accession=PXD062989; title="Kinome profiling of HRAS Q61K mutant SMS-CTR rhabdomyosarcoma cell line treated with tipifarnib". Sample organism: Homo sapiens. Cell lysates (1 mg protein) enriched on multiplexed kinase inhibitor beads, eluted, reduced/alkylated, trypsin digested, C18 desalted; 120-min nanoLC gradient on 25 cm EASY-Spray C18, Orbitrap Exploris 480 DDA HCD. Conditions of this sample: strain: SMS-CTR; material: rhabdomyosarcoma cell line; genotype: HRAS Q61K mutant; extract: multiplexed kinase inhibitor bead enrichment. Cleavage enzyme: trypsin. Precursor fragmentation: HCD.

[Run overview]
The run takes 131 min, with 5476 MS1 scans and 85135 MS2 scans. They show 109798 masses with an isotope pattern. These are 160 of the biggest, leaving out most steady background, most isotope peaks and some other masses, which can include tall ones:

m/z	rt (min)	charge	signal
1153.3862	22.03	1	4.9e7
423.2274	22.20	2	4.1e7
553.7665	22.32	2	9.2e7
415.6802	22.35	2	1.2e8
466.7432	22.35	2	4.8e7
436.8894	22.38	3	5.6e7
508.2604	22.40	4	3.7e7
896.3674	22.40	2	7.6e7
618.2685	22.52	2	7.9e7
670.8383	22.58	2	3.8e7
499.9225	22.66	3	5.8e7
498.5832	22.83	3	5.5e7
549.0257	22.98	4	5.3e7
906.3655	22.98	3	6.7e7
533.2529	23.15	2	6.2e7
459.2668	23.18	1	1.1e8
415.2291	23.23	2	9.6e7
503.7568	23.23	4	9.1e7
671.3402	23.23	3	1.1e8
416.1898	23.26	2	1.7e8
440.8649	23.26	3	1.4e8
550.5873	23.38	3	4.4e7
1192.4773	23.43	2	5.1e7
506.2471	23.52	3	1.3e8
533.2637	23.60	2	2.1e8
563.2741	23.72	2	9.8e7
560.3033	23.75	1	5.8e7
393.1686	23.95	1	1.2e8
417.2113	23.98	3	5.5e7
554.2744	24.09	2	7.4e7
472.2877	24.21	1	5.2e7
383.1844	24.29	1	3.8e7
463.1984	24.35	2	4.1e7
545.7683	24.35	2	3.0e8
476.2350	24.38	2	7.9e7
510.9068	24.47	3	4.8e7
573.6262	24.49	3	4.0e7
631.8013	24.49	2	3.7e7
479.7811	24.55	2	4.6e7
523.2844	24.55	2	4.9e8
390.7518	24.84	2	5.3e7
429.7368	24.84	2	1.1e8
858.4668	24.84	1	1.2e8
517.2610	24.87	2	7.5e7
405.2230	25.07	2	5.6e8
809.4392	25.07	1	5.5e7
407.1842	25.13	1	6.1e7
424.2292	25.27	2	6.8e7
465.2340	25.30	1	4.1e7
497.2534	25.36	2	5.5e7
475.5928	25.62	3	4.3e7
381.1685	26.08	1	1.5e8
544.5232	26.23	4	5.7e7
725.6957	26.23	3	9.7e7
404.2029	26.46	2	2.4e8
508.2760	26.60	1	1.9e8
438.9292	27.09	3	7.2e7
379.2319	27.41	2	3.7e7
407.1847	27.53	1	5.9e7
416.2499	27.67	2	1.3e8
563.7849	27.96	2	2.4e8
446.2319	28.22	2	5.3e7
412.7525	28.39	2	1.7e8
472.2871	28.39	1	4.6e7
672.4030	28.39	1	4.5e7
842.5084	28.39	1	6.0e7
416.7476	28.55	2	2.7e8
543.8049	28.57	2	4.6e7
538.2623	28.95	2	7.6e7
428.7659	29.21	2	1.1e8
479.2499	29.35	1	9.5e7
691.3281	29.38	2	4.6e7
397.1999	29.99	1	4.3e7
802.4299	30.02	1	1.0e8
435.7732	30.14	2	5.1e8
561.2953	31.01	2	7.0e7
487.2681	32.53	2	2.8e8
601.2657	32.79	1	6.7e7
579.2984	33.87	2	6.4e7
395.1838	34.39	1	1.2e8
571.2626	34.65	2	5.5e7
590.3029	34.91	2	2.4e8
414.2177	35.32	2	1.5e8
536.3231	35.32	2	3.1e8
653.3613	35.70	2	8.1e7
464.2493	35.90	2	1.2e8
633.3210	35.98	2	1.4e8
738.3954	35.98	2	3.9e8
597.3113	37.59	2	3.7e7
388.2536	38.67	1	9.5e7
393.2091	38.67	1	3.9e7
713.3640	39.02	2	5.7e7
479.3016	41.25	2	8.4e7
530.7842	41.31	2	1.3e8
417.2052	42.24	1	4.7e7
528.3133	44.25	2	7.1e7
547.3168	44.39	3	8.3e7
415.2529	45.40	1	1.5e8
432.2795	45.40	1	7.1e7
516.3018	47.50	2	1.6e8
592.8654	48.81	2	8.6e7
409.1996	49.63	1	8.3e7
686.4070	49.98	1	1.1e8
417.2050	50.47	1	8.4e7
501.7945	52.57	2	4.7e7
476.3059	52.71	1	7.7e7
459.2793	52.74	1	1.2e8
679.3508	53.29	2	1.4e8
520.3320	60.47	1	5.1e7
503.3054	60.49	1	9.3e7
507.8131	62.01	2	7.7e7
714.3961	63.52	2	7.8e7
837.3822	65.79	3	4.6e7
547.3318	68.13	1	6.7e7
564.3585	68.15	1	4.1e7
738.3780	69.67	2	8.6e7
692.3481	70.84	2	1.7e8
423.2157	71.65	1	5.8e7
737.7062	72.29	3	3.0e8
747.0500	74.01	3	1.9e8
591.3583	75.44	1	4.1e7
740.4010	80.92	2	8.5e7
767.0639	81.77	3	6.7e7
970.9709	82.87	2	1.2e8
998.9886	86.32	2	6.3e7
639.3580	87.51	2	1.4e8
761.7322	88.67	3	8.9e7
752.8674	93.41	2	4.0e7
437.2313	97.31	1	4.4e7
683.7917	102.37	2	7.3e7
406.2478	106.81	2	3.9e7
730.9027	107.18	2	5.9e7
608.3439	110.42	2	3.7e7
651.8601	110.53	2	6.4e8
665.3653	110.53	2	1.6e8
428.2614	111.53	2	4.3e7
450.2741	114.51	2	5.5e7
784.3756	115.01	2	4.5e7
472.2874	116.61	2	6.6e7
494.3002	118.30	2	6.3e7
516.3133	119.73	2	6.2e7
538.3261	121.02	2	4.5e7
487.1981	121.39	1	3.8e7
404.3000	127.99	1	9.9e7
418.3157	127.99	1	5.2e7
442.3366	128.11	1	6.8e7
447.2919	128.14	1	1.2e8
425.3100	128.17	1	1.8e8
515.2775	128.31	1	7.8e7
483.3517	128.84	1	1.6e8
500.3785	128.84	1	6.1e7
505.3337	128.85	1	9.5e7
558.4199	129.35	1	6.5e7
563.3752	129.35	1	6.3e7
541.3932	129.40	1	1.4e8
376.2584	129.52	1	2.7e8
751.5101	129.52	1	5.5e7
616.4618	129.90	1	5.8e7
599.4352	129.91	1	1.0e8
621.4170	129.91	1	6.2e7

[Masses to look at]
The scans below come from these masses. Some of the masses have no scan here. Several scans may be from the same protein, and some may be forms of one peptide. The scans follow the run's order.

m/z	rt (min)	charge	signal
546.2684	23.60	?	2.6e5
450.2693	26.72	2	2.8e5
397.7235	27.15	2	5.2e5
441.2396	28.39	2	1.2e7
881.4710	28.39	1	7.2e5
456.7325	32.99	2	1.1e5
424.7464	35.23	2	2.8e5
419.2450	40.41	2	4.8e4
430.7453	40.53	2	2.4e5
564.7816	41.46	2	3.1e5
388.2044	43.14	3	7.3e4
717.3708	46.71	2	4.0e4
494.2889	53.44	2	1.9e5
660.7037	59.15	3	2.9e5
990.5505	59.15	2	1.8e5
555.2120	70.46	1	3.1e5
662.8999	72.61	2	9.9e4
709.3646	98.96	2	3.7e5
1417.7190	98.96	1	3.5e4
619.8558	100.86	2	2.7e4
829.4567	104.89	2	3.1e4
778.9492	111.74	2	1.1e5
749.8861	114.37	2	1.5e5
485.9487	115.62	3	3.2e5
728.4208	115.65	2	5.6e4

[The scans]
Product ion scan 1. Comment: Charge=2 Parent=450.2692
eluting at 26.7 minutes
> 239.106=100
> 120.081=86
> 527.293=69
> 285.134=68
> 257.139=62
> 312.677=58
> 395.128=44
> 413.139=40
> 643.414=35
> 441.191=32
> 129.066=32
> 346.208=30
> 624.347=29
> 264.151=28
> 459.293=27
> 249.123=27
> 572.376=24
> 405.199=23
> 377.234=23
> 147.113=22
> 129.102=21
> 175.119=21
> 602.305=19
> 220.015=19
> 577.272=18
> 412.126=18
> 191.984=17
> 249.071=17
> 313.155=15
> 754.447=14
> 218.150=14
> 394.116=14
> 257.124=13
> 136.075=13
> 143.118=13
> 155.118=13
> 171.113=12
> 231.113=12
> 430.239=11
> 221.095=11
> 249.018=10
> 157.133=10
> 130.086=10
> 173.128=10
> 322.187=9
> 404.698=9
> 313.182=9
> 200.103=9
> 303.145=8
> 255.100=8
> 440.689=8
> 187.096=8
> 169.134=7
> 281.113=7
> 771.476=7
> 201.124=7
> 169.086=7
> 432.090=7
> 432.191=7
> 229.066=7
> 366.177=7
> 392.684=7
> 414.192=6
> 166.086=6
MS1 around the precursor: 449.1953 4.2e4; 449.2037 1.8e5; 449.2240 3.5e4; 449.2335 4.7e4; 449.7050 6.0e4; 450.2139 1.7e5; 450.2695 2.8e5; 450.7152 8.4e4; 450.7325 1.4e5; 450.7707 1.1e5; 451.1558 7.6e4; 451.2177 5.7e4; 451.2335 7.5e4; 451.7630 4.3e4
First choice: GAQALLGAAK (99%)
Protein: Pyrroline-5-carboxylate reductase 2 (PYCR2, Q96C36) (or a close relative)
Peak identities: {"147.113": "y1", "218.150": "y2", "346.208": "y4", "459.293": "y5", "572.376": "y6", "643.414": "y7", "771.476": "y8", "129.066": "b2", "257.124": "b3", "129.102": "y1-H2O", "130.086": "y1-NH3", "201.124": "y2-NH3", "754.447": "y8-NH3"}

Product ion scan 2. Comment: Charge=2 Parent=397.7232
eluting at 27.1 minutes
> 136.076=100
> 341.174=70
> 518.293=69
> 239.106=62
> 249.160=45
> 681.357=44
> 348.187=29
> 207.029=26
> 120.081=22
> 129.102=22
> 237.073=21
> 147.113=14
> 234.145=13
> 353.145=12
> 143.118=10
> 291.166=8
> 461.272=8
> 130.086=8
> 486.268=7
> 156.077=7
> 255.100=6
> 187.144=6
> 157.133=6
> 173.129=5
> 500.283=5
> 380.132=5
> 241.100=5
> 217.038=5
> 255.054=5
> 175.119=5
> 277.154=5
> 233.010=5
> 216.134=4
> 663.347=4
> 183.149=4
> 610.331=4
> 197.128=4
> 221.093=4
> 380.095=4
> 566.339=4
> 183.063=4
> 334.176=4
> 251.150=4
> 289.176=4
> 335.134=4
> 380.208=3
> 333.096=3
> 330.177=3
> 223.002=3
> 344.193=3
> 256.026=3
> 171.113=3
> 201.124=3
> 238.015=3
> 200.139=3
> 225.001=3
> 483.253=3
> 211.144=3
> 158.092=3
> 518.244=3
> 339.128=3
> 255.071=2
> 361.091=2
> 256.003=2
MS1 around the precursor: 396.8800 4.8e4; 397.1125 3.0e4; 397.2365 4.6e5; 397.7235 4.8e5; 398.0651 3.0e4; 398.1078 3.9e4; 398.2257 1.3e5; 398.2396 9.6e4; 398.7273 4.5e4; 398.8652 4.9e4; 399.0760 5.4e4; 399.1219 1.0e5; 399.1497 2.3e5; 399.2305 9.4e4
First choice: LYGLGGSK (99%)
Protein: Keratin, type II cytoskeletal 6A (KRT6A, P02538) (or a close relative), a common contaminant
Peak identities: {"147.113": "y1", "234.145": "y2", "291.166": "y3", "348.187": "y4", "461.272": "y5", "518.293": "y6", "681.357": "y7", "277.154": "b2", "334.176": "b3", "129.102": "y1-H2O", "130.086": "y1-NH3", "216.134": "y2-H2O", "330.177": "y4-H2O", "500.283": "y6-H2O", "663.347": "y7-H2O", "486.268": "b5-H2O", "249.160": "a2", "143.118": "int GL-CO", "171.113": "int GL", "221.093": "int YG", "136.076": "Y immonium"}

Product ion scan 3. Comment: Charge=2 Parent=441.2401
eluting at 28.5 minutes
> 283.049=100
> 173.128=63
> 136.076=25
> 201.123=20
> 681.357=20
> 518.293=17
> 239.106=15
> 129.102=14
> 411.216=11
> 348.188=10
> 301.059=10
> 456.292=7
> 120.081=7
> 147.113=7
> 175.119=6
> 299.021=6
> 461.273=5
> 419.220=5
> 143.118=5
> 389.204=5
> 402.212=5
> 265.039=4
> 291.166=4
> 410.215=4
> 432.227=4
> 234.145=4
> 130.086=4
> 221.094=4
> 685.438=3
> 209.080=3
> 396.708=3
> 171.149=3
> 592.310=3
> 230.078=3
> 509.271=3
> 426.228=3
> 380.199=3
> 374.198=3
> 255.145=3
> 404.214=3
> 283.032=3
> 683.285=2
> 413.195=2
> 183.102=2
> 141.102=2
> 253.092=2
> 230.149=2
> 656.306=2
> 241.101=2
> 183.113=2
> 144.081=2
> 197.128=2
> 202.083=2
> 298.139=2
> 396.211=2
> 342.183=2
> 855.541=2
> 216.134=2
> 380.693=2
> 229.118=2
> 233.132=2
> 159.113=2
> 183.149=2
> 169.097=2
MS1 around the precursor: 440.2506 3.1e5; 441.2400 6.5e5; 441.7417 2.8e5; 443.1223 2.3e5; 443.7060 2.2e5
Relative to scan 2, this peptide measures about 87.03 Da heavier. Recurring here: scan 2's y1, y2, y3, y4, y5, y6 and y7.
First choice: SLYGLGGSK (99%)
Protein: Keratin, type II cytoskeletal 6A (KRT6A, P02538) (or a close relative), a common contaminant
Peak identities: {"147.113": "y1", "234.145": "y2", "291.166": "y3", "348.188": "y4", "461.273": "y5", "518.293": "y6", "681.357": "y7", "201.123": "b2", "129.102": "y1-H2O", "130.086": "y1-NH3", "216.134": "y2-H2O", "183.113": "b2-H2O", "173.128": "a2", "202.083": "int GGS", "221.094": "int YG", "136.076": "Y immonium"}

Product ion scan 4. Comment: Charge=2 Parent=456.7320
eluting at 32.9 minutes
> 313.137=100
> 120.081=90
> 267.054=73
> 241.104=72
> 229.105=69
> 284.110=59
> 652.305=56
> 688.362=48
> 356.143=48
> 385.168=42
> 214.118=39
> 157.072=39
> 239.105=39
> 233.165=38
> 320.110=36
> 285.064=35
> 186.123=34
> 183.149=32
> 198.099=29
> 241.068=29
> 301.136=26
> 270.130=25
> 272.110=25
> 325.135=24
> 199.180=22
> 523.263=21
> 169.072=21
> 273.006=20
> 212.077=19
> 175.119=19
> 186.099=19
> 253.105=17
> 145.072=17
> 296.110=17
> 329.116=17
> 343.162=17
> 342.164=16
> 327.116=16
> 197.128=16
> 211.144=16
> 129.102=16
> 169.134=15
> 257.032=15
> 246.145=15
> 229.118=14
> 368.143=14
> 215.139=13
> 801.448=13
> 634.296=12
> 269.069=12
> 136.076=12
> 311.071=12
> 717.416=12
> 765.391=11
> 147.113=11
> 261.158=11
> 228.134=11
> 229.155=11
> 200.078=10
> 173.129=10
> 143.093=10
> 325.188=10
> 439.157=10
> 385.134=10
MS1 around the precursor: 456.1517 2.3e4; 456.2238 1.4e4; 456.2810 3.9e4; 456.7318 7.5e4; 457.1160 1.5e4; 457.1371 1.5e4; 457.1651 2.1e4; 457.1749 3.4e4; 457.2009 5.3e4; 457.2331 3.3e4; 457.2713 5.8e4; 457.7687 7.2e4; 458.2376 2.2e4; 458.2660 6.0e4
First choice: FLESGGFR (75%)
Protein: Pyrroline-5-carboxylate reductase 2 (PYCR2, Q96C36), if the peptide is right
Peak identities: {"175.119": "y1", "523.263": "y5", "652.305": "y6", "765.391": "y7", "261.158": "b2", "634.296": "y6-H2O", "233.165": "a2", "120.081": "F immonium"}

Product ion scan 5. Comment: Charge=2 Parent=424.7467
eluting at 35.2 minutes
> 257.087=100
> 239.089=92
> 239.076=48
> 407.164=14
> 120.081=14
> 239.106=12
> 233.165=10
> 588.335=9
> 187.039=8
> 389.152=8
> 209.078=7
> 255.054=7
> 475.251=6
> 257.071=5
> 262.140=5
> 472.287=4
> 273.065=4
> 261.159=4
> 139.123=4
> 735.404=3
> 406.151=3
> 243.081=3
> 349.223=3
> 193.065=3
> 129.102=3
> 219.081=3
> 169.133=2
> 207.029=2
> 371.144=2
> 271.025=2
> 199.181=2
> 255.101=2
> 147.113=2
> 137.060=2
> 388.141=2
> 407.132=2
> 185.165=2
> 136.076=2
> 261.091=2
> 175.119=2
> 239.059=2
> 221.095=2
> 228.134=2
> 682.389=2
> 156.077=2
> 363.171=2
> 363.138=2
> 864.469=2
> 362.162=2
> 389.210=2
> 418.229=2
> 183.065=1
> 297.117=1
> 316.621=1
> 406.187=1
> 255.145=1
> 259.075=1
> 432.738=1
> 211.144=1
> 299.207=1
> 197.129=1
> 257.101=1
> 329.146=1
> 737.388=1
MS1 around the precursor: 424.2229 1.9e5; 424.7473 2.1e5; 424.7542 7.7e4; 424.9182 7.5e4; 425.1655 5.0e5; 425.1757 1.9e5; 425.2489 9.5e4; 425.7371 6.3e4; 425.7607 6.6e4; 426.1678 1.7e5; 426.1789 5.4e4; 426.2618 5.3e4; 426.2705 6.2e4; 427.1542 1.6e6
First choice: IFLGGVDK (90%)
Protein: ADP/ATP translocase 2 (SLC25A5, P05141) (or a close relative)
Peak identities: {"147.113": "y1", "262.140": "y2", "418.229": "y4", "475.251": "y5", "588.335": "y6", "735.404": "y7", "261.159": "b2", "129.102": "y1-H2O", "233.165": "a2", "120.081": "F immonium"}

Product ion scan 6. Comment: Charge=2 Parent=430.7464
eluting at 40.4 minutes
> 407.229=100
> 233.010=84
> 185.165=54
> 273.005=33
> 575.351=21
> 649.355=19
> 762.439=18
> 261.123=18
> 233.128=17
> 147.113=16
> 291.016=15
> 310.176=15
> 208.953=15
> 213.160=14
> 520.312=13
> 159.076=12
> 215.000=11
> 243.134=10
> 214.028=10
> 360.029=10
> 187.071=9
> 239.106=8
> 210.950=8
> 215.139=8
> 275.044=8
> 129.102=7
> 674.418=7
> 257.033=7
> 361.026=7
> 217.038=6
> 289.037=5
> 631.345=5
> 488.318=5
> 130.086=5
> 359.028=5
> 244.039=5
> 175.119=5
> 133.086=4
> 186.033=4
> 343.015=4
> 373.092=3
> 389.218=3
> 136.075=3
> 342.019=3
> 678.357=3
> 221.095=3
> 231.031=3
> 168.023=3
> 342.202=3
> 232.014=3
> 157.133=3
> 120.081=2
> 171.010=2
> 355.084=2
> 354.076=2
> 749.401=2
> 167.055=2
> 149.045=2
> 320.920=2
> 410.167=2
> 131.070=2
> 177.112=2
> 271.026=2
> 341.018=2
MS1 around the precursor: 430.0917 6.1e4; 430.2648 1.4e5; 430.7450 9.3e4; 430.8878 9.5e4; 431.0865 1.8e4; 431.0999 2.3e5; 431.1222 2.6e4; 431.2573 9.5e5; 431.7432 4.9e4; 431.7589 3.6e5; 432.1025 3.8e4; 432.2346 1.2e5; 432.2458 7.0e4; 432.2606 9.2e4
First choice: DAVSSLIR (65%)
Protein: 5'-AMP-activated protein kinase subunit gamma-1 (PRKAG1, P54619), if the peptide is right
Peak identities: {"175.119": "y1", "488.318": "y4", "575.351": "y5", "674.418": "y6", "187.071": "b2", "159.076": "a2"}

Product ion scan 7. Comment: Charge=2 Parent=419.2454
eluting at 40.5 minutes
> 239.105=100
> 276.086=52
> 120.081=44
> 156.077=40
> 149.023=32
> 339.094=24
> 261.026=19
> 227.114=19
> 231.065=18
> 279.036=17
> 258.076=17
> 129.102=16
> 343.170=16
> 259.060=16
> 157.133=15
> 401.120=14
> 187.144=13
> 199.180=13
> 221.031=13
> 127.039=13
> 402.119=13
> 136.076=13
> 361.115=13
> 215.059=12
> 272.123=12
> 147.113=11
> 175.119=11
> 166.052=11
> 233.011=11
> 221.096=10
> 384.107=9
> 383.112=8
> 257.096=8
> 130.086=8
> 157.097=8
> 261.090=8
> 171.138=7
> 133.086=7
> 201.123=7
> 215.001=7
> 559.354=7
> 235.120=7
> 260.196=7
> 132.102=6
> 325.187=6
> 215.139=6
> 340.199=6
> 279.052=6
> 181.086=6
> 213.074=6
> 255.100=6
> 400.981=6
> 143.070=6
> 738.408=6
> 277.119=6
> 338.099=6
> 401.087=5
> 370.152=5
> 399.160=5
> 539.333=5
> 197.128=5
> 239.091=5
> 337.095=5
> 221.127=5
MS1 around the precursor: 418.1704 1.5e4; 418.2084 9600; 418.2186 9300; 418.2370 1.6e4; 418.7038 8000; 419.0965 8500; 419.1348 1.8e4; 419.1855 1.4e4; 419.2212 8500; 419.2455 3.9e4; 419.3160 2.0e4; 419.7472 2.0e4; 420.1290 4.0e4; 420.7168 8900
First choice: VGDLILAH (75%)
Protein: mRNA export factor GLE1 (GLE1, Q53GS7), if the peptide is right
Peak identities: {"156.077": "y1", "227.114": "y2", "340.199": "y3", "738.408": "y7", "157.097": "b2", "272.123": "b3", "129.102": "a2"}

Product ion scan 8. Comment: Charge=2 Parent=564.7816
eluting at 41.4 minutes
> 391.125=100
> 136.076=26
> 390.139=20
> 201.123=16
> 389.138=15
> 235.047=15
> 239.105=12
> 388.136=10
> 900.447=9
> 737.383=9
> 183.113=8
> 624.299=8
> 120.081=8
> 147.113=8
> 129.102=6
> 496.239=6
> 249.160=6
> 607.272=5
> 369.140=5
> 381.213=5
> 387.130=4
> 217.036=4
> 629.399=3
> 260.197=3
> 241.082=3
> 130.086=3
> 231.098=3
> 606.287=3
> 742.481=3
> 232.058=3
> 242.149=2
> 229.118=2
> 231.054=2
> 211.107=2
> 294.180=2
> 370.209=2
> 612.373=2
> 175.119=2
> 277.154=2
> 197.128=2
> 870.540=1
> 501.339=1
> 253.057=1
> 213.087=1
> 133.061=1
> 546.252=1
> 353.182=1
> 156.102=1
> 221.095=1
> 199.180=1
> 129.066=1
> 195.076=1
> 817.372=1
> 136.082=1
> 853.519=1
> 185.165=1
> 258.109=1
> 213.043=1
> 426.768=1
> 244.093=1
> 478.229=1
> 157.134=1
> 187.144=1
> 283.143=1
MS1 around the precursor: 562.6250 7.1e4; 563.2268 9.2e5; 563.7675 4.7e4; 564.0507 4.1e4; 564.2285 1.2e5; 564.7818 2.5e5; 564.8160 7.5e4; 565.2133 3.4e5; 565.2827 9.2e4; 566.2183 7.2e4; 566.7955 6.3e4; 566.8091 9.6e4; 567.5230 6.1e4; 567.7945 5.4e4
First choice: EVYLQDSFK (99%)
Protein: 5'-AMP-activated protein kinase subunit gamma-1 (PRKAG1, P54619)
Peak identities: {"147.113": "y1", "294.180": "y2", "381.213": "y3", "496.239": "y4", "624.299": "y5", "737.383": "y6", "900.447": "y7", "229.118": "b2", "129.102": "y1-H2O", "130.086": "y1-NH3", "277.154": "y2-NH3", "478.229": "y4-H2O", "606.287": "y5-H2O", "607.272": "y5-NH3", "211.107": "b2-H2O", "817.372": "b7-H2O", "201.123": "a2", "120.081": "F immonium", "136.076": "Y immonium"}

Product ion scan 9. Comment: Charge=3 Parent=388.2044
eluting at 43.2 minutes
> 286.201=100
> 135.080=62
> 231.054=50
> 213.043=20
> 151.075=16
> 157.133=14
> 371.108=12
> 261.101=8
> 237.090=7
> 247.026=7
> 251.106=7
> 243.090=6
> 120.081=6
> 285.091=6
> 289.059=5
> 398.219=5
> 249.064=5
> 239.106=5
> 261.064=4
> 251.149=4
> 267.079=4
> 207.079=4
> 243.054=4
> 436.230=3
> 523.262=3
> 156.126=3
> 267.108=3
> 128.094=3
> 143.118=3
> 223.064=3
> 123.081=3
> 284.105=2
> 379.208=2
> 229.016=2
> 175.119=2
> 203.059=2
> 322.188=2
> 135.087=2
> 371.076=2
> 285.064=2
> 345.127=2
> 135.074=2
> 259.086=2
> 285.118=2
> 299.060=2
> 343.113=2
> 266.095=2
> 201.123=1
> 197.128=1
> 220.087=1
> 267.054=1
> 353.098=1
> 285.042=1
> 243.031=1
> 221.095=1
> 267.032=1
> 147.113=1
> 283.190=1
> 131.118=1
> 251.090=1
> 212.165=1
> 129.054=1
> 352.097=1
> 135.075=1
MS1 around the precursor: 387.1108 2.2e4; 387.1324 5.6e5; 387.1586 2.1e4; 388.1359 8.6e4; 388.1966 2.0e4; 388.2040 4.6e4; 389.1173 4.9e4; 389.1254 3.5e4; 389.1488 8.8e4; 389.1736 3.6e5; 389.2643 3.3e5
First choice: LHFLESGGFR (75%)
Protein: Pyrroline-5-carboxylate reductase 2 (PYCR2, Q96C36), if the peptide is right
Peak identities: {"175.119": "y1", "322.188": "y2", "379.208": "y3", "436.230": "y4", "523.262": "y5", "251.149": "b2", "398.219": "b3", "120.081": "F immonium"}

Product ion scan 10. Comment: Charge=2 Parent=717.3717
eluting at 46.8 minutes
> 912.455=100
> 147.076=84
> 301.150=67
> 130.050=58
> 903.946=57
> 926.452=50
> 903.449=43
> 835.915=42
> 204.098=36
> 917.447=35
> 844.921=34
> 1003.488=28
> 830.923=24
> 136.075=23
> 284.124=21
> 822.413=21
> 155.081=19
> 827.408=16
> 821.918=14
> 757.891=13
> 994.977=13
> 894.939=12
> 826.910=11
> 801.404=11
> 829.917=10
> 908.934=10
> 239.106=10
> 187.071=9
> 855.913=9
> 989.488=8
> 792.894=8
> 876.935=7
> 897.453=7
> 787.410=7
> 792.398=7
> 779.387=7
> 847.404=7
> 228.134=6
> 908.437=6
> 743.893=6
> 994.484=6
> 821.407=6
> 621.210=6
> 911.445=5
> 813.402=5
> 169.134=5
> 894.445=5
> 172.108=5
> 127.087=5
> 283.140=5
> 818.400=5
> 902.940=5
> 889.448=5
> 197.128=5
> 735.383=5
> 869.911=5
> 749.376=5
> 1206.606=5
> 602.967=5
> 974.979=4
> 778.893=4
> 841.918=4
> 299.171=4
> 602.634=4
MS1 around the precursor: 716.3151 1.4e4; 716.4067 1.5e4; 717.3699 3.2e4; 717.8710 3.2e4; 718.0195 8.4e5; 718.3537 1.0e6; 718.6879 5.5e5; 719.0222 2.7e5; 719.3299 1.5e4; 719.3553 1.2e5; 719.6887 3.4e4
First choice: VQALSEMASEQLK (85%)
Protein: mRNA export factor GLE1 (GLE1, Q53GS7)
Peak identities: {"1206.606": "y11", "228.134": "b2", "299.171": "b3", "917.447": "b9", "889.448": "a9"}

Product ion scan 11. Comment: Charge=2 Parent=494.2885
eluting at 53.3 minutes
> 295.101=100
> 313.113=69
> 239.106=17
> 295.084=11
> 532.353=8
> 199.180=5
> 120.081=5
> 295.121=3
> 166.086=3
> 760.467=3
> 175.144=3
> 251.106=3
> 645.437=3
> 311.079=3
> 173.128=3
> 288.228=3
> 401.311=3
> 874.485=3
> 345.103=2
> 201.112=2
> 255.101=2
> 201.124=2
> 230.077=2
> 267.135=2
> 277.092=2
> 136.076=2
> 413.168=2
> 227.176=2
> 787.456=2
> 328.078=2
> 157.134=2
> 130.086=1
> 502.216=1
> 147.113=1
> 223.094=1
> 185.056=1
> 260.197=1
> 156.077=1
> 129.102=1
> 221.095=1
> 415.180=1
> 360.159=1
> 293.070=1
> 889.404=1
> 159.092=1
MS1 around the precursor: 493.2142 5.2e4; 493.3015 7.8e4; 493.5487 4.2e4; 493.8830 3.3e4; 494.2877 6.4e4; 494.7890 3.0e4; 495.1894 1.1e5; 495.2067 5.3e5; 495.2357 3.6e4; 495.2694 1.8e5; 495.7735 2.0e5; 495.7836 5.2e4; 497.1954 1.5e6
First choice: ISGELDILK (65%)
Protein: Mitochondrial import inner membrane translocase subunit TIM44 (TIMM44, O43615), if the peptide is right
Peak identities: {"147.113": "y1", "260.197": "y2", "787.456": "y7", "874.485": "y8", "201.124": "b2", "129.102": "y1-H2O", "130.086": "y1-NH3", "173.128": "a2"}

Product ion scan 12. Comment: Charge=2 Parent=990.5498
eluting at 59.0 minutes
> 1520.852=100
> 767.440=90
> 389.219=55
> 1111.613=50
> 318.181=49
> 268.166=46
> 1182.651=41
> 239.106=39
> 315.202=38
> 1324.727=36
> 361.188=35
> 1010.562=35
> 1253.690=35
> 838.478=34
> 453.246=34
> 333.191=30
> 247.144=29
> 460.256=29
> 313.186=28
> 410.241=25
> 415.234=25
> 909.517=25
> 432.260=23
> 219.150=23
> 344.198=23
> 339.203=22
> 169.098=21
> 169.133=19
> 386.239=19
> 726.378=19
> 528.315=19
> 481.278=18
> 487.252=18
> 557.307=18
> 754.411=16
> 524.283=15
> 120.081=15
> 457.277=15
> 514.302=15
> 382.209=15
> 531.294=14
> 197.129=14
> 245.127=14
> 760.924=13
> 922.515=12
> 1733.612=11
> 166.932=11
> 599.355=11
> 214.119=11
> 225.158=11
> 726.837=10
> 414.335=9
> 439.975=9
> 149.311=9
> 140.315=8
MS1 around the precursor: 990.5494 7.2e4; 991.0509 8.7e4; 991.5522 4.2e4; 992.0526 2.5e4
First choice: FVAAAPVAAATTAAPAAAAAPAK (99%)
Protein: Large ribosomal subunit protein uL10 (RPLP0, P05388)
Peak identities: {"315.202": "y3", "386.239": "y4", "457.277": "y5", "528.315": "y6", "599.355": "y7", "767.440": "y9", "838.478": "y10", "909.517": "y11", "1010.562": "y12", "1111.613": "y13", "1182.651": "y14", "1253.690": "y15", "1324.727": "y16", "1520.852": "y18", "760.924": "y18^2", "247.144": "b2", "318.181": "b3", "389.219": "b4", "460.256": "b5", "557.307": "b6", "219.150": "a2", "432.260": "a5", "169.098": "int AP", "169.133": "int PV-CO", "197.129": "int PV", "214.119": "int AAA", "268.166": "int APV", "313.186": "int VAAA", "339.203": "int AAPV", "382.209": "int PAAAA", "410.241": "int PVAAA", "453.246": "int PAAAAA", "120.081": "F immonium"}

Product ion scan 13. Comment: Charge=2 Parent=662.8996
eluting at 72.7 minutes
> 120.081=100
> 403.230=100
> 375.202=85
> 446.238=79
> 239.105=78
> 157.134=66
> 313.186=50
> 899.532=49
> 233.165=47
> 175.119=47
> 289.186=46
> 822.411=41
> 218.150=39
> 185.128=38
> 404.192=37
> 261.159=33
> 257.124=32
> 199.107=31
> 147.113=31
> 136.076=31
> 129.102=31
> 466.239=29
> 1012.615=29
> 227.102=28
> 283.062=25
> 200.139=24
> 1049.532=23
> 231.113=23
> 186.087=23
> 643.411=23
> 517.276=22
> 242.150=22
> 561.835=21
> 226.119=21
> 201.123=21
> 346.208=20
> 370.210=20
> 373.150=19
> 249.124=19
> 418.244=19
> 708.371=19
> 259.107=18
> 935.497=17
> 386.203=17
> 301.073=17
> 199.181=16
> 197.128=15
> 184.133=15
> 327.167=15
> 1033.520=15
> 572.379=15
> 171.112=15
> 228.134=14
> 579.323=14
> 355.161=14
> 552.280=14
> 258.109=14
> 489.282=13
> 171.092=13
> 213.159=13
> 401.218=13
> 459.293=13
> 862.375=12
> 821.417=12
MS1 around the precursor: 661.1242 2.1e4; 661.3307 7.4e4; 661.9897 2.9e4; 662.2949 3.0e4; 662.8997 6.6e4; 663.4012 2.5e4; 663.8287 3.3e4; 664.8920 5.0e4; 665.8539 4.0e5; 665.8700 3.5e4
Compared with scan 1, this peptide measures about 425.26 Da heavier. Shared peaks include scan 1's y1, y2, y4, y5, y6 and y7.
First choice: AIQLGAQALLGAAK (99%)
Protein: Pyrroline-5-carboxylate reductase 2 (PYCR2, Q96C36)
Peak identities: {"147.113": "y1", "218.150": "y2", "289.186": "y3", "346.208": "y4", "459.293": "y5", "572.379": "y6", "643.411": "y7", "899.532": "y10", "1012.615": "y11", "185.128": "b2", "313.186": "b3", "129.102": "y1-H2O", "200.139": "y2-H2O", "201.123": "y2-NH3", "157.134": "a2", "242.150": "int LGA", "257.124": "int GAQ", "370.210": "int QLGA"}

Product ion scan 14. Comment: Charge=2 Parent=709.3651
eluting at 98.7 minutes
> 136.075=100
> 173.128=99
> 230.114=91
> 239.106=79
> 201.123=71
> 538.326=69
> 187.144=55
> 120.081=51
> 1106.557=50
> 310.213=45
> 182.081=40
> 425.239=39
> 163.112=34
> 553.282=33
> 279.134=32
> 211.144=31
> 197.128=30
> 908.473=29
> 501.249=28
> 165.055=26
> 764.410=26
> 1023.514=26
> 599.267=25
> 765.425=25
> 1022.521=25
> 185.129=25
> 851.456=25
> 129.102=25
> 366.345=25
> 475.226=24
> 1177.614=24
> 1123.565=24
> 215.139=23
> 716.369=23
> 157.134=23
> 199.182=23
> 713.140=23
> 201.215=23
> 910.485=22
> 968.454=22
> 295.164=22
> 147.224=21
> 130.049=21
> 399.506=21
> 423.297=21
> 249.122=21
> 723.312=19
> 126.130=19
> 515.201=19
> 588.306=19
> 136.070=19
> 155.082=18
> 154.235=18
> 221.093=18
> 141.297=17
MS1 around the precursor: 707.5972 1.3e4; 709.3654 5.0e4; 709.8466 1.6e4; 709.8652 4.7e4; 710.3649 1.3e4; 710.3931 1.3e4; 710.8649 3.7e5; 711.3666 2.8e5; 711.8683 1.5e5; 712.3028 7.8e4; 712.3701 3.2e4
First choice: LPVIDPESGNTLY (99%)
Protein: 5'-AMP-activated protein kinase subunit gamma-1 (PRKAG1, P54619)
Peak identities: {"182.081": "y1", "295.164": "y2", "211.144": "b2", "310.213": "b3", "423.297": "b4", "538.326": "b5", "851.456": "b8", "908.473": "b9", "1022.521": "b10", "1123.565": "b11", "425.239": "int PVID", "136.075": "Y immonium"}

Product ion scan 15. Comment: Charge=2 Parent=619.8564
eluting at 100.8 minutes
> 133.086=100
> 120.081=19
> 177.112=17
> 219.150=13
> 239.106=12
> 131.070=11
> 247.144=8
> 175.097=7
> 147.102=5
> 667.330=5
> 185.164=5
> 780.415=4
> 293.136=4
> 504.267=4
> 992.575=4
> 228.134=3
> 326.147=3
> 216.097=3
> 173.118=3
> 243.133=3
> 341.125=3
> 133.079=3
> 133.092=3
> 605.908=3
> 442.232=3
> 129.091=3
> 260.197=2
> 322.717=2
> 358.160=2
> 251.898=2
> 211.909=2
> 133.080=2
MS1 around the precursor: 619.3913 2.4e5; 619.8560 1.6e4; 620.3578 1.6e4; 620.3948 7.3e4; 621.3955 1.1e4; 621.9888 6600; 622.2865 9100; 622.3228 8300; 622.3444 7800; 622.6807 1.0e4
First choice: FVLVLYDEIK (45%) / FVLVLYDELK (45%)
Protein: ADP/ATP translocase 2 (SLC25A5, P05141) (or a close relative)
Peak identities, taking the likeliest candidate: {"260.197": "y2", "504.267": "y4", "667.330": "y5", "780.415": "y6", "992.575": "y8", "247.144": "b2", "219.150": "a2", "358.160": "int DEI", "120.081": "F immonium"}

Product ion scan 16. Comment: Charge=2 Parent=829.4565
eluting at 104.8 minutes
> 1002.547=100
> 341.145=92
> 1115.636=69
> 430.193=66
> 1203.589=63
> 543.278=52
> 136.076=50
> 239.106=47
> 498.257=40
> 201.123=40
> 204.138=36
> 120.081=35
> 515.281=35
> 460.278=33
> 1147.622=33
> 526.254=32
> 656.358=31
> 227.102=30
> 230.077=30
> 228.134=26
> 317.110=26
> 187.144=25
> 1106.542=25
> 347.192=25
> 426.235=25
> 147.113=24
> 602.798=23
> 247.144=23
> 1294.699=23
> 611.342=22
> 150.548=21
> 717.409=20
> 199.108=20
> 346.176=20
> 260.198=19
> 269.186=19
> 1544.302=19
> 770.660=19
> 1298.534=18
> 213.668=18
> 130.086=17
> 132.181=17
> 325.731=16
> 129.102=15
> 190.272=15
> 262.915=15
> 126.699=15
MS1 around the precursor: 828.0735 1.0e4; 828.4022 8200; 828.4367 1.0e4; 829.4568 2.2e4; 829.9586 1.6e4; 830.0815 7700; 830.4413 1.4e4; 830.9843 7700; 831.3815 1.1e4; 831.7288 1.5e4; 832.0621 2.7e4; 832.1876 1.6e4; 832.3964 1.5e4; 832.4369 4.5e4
First choice: LSDNIISGGLEVLAEK (90%)
Protein: Acidic leucine-rich nuclear phosphoprotein 32 family member E (ANP32E, Q9BTT0)
Peak identities: {"147.113": "y1", "347.192": "y3", "460.278": "y4", "1002.547": "y10", "1115.636": "y11", "201.123": "b2", "430.193": "b4", "543.278": "b5", "656.358": "b6", "129.102": "y1-H2O", "130.086": "y1-NH3", "526.254": "b5-NH3", "1294.699": "b13-NH3", "515.281": "a5", "228.134": "int GGL", "317.110": "int SDN"}

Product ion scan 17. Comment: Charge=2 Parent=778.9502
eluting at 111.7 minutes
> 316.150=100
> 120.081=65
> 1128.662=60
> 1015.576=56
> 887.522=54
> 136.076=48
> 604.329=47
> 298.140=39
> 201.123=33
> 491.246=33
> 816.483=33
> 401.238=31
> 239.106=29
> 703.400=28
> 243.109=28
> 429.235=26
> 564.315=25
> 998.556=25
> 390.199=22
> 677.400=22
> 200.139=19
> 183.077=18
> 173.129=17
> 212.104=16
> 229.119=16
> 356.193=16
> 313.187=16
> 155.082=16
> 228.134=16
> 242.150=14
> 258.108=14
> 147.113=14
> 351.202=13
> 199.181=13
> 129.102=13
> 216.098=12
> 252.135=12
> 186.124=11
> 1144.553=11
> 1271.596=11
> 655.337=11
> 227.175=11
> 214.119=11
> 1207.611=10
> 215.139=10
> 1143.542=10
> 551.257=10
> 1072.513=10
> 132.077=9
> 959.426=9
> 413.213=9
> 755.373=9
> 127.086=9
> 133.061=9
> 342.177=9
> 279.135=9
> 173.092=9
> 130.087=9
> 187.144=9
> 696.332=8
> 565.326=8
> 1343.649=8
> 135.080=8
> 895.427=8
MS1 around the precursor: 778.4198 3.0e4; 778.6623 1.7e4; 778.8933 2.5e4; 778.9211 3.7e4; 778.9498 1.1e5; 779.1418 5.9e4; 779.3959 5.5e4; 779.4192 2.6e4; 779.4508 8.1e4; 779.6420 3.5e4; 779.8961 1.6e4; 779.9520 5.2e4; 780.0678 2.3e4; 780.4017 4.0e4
First choice: LSDILQALVLTGGEK (99%)
Protein: 5'-AMP-activated protein kinase subunit gamma-1 (PRKAG1, P54619)
Peak identities: {"147.113": "y1", "390.199": "y4", "491.246": "y5", "604.329": "y6", "703.400": "y7", "816.483": "y8", "887.522": "y9", "1015.576": "y10", "1128.662": "y11", "201.123": "b2", "316.150": "b3", "429.235": "b4", "129.102": "y1-H2O", "130.087": "y1-NH3", "998.556": "y10-NH3", "298.140": "b3-H2O", "173.129": "a2", "401.238": "a4", "187.144": "int LT-CO", "199.181": "int IL-CO", "215.139": "int LT", "216.098": "int TGG", "227.175": "int IL", "229.119": "int DI", "242.150": "int LQ", "313.187": "int LQA"}

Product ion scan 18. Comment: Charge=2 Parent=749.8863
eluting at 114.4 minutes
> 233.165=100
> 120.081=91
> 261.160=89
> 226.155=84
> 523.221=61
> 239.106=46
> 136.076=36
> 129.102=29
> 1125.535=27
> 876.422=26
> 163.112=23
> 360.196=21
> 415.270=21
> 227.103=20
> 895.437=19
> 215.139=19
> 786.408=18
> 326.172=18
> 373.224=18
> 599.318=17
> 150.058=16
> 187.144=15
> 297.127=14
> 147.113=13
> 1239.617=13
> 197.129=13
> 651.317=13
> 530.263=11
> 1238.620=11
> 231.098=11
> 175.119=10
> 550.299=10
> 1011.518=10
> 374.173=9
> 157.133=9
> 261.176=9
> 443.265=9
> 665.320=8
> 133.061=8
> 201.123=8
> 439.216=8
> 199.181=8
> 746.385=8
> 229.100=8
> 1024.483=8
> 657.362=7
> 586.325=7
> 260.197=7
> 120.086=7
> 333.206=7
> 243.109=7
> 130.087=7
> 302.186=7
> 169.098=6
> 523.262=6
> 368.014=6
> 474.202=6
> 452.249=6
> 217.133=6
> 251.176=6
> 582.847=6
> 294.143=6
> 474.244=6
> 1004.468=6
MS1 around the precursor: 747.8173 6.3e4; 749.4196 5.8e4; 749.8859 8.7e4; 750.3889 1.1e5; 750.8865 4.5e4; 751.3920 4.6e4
First choice: LFITEFPKPEFM (99%)
Protein: 5'-AMP-activated protein kinase subunit gamma-1 (PRKAG1, P54619)
Peak identities: {"150.058": "y1", "297.127": "y2", "523.221": "y4", "651.317": "y5", "895.437": "y7", "1024.483": "y8", "1125.535": "y9", "1238.620": "y10", "261.160": "b2", "439.216": "y7-H2O^2", "586.325": "b5-H2O", "233.165": "a2", "373.224": "int FPK", "374.173": "int EFP", "452.249": "int PKPE", "599.318": "int PKPEF", "120.081": "F immonium", "1239.617": "y10 13C"}

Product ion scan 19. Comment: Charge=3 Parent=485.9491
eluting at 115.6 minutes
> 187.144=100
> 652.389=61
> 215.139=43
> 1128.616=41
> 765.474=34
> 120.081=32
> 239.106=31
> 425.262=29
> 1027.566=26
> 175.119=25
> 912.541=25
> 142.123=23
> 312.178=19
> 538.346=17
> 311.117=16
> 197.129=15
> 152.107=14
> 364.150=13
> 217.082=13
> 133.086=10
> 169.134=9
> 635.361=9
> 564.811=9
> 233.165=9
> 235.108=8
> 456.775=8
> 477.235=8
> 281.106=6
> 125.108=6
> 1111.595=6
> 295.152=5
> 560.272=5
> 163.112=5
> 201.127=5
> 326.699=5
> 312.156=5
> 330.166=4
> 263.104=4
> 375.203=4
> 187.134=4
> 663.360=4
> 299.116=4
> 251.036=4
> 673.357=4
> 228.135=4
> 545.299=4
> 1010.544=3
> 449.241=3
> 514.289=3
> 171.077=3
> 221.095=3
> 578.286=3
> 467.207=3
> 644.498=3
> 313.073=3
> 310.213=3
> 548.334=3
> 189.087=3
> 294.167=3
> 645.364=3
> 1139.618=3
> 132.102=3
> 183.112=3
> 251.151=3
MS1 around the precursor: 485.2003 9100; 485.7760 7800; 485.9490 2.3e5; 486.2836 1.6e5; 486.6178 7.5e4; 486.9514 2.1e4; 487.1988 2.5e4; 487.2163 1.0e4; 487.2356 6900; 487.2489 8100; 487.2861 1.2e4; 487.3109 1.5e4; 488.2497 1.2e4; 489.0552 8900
First choice: LTITDFINILHR (99%)
Protein: 5'-AMP-activated protein kinase subunit gamma-1 (PRKAG1, P54619) (or a close relative)
Peak identities: {"175.119": "y1", "312.178": "y2", "425.262": "y3", "538.346": "y4", "652.389": "y5", "326.699": "y5^2", "765.474": "y6", "912.541": "y7", "456.775": "y7^2", "1027.566": "y8", "514.289": "y8^2", "1128.616": "y9", "564.811": "y9^2", "215.139": "b2", "294.167": "y2-H2O", "295.152": "y2-NH3", "635.361": "y5-NH3", "1010.544": "y8-NH3", "1111.595": "y9-NH3", "663.360": "y11-NH3^2", "197.129": "b2-H2O", "310.213": "b3-H2O", "673.357": "b6-H2O", "187.144": "a2", "189.087": "int TD-CO", "217.082": "int TD", "228.135": "int IN", "235.108": "int DF-CO", "251.151": "int LH", "263.104": "int DF", "312.156": "int ITD-H2O", "330.166": "int ITD", "364.150": "int TDF", "375.203": "int FIN", "477.235": "int ITDF", "120.081": "F immonium"}

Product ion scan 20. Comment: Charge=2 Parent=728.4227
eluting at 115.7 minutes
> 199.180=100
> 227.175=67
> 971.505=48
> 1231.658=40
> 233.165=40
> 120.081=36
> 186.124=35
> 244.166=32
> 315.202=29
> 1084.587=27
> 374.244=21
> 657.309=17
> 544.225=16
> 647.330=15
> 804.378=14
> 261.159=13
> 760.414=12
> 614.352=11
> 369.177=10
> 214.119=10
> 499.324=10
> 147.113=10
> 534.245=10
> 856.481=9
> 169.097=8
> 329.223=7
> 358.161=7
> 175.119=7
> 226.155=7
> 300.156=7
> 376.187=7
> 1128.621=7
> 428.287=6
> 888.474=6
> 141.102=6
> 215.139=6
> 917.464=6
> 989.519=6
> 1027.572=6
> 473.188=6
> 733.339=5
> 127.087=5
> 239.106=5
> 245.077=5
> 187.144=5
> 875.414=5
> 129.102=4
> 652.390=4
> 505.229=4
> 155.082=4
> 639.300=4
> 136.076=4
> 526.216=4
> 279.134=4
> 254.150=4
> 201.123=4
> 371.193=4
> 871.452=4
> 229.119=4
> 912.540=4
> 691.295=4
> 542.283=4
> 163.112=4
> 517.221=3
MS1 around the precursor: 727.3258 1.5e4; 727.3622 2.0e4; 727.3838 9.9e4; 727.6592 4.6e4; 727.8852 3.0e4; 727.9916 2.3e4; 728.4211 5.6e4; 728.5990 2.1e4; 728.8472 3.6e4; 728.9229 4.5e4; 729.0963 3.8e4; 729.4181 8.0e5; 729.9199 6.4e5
First choice: LTITDFINILHR (45%)
Protein: 5'-AMP-activated protein kinase subunit gamma-1 (PRKAG1, P54619) (or a close relative), if the peptide is right
Peak identities: {"175.119": "y1", "652.390": "y5", "912.540": "y7", "1027.572": "y8", "1128.621": "y9", "215.139": "b2", "187.144": "a2", "120.081": "F immonium"}

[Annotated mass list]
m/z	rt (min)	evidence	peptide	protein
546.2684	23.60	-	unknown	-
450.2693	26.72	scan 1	GAQALLGAAK	PYCR2 (or a close relative)
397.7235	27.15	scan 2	LYGLGGSK	KRT6A (or a close relative), a contaminant
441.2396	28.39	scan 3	SLYGLGGSK	KRT6A (or a close relative), a contaminant
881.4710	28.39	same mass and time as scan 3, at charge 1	SLYGLGGSK	KRT6A (or a close relative), a contaminant
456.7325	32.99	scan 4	FLESGGFR (uncertain)	PYCR2, if the peptide is right
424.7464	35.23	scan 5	IFLGGVDK	SLC25A5 (or a close relative)
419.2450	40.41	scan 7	VGDLILAH (uncertain)	GLE1, if the peptide is right
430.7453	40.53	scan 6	DAVSSLIR (uncertain)	PRKAG1, if the peptide is right
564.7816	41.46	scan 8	EVYLQDSFK	PRKAG1
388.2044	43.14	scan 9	LHFLESGGFR (uncertain)	PYCR2, if the peptide is right
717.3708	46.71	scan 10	VQALSEMASEQLK	GLE1
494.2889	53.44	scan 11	ISGELDILK (uncertain)	TIMM44, if the peptide is right
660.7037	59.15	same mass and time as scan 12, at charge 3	FVAAAPVAAATTAAPAAAAAPAK	RPLP0
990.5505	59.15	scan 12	FVAAAPVAAATTAAPAAAAAPAK	RPLP0
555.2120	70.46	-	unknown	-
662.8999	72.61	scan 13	AIQLGAQALLGAAK	PYCR2
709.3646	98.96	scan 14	LPVIDPESGNTLY	PRKAG1
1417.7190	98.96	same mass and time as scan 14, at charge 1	LPVIDPESGNTLY	PRKAG1
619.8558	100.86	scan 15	FVLVLYDEIK (I or L uncertain)	SLC25A5 (or a close relative)
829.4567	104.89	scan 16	LSDNIISGGLEVLAEK	ANP32E
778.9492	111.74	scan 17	LSDILQALVLTGGEK	PRKAG1
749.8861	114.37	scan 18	LFITEFPKPEFM	PRKAG1
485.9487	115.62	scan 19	LTITDFINILHR	PRKAG1 (or a close relative)
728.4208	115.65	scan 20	LTITDFINILHR (only a guess)	PRKAG1 (or a close relative), if the peptide is right

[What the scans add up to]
- Scans 1 and 13: 2 peptides of Pyrroline-5-carboxylate reductase 2 (PYCR2, Q96C36). These scans cover residues 202-215 of its 320 residues. 1 of the peptides could also come from a close relative. Scans 4 and 9 may belong here too.
- Scans 2 and 3: 2 peptides of Keratin, type II cytoskeletal 6A (KRT6A, P02538), a common contaminant. These scans cover residues 60-68 of its 564 residues. Each could also come from a close relative.
- Scans 5 and 15: 2 peptides of ADP/ATP translocase 2 (SLC25A5, P05141). These scans cover residues 98-105 and 286-295 of its 298 residues. Each could also come from a close relative.
- Scans 8, 14, 17, 18 and 19: 5 peptides of 5'-AMP-activated protein kinase subunit gamma-1 (PRKAG1, P54619). These scans cover residues 86-97, 119-127, 153-165, 178-189 and 315-329 of its 331 residues. 1 of the peptides could also come from a close relative. Scans 6 and 20 may belong here too.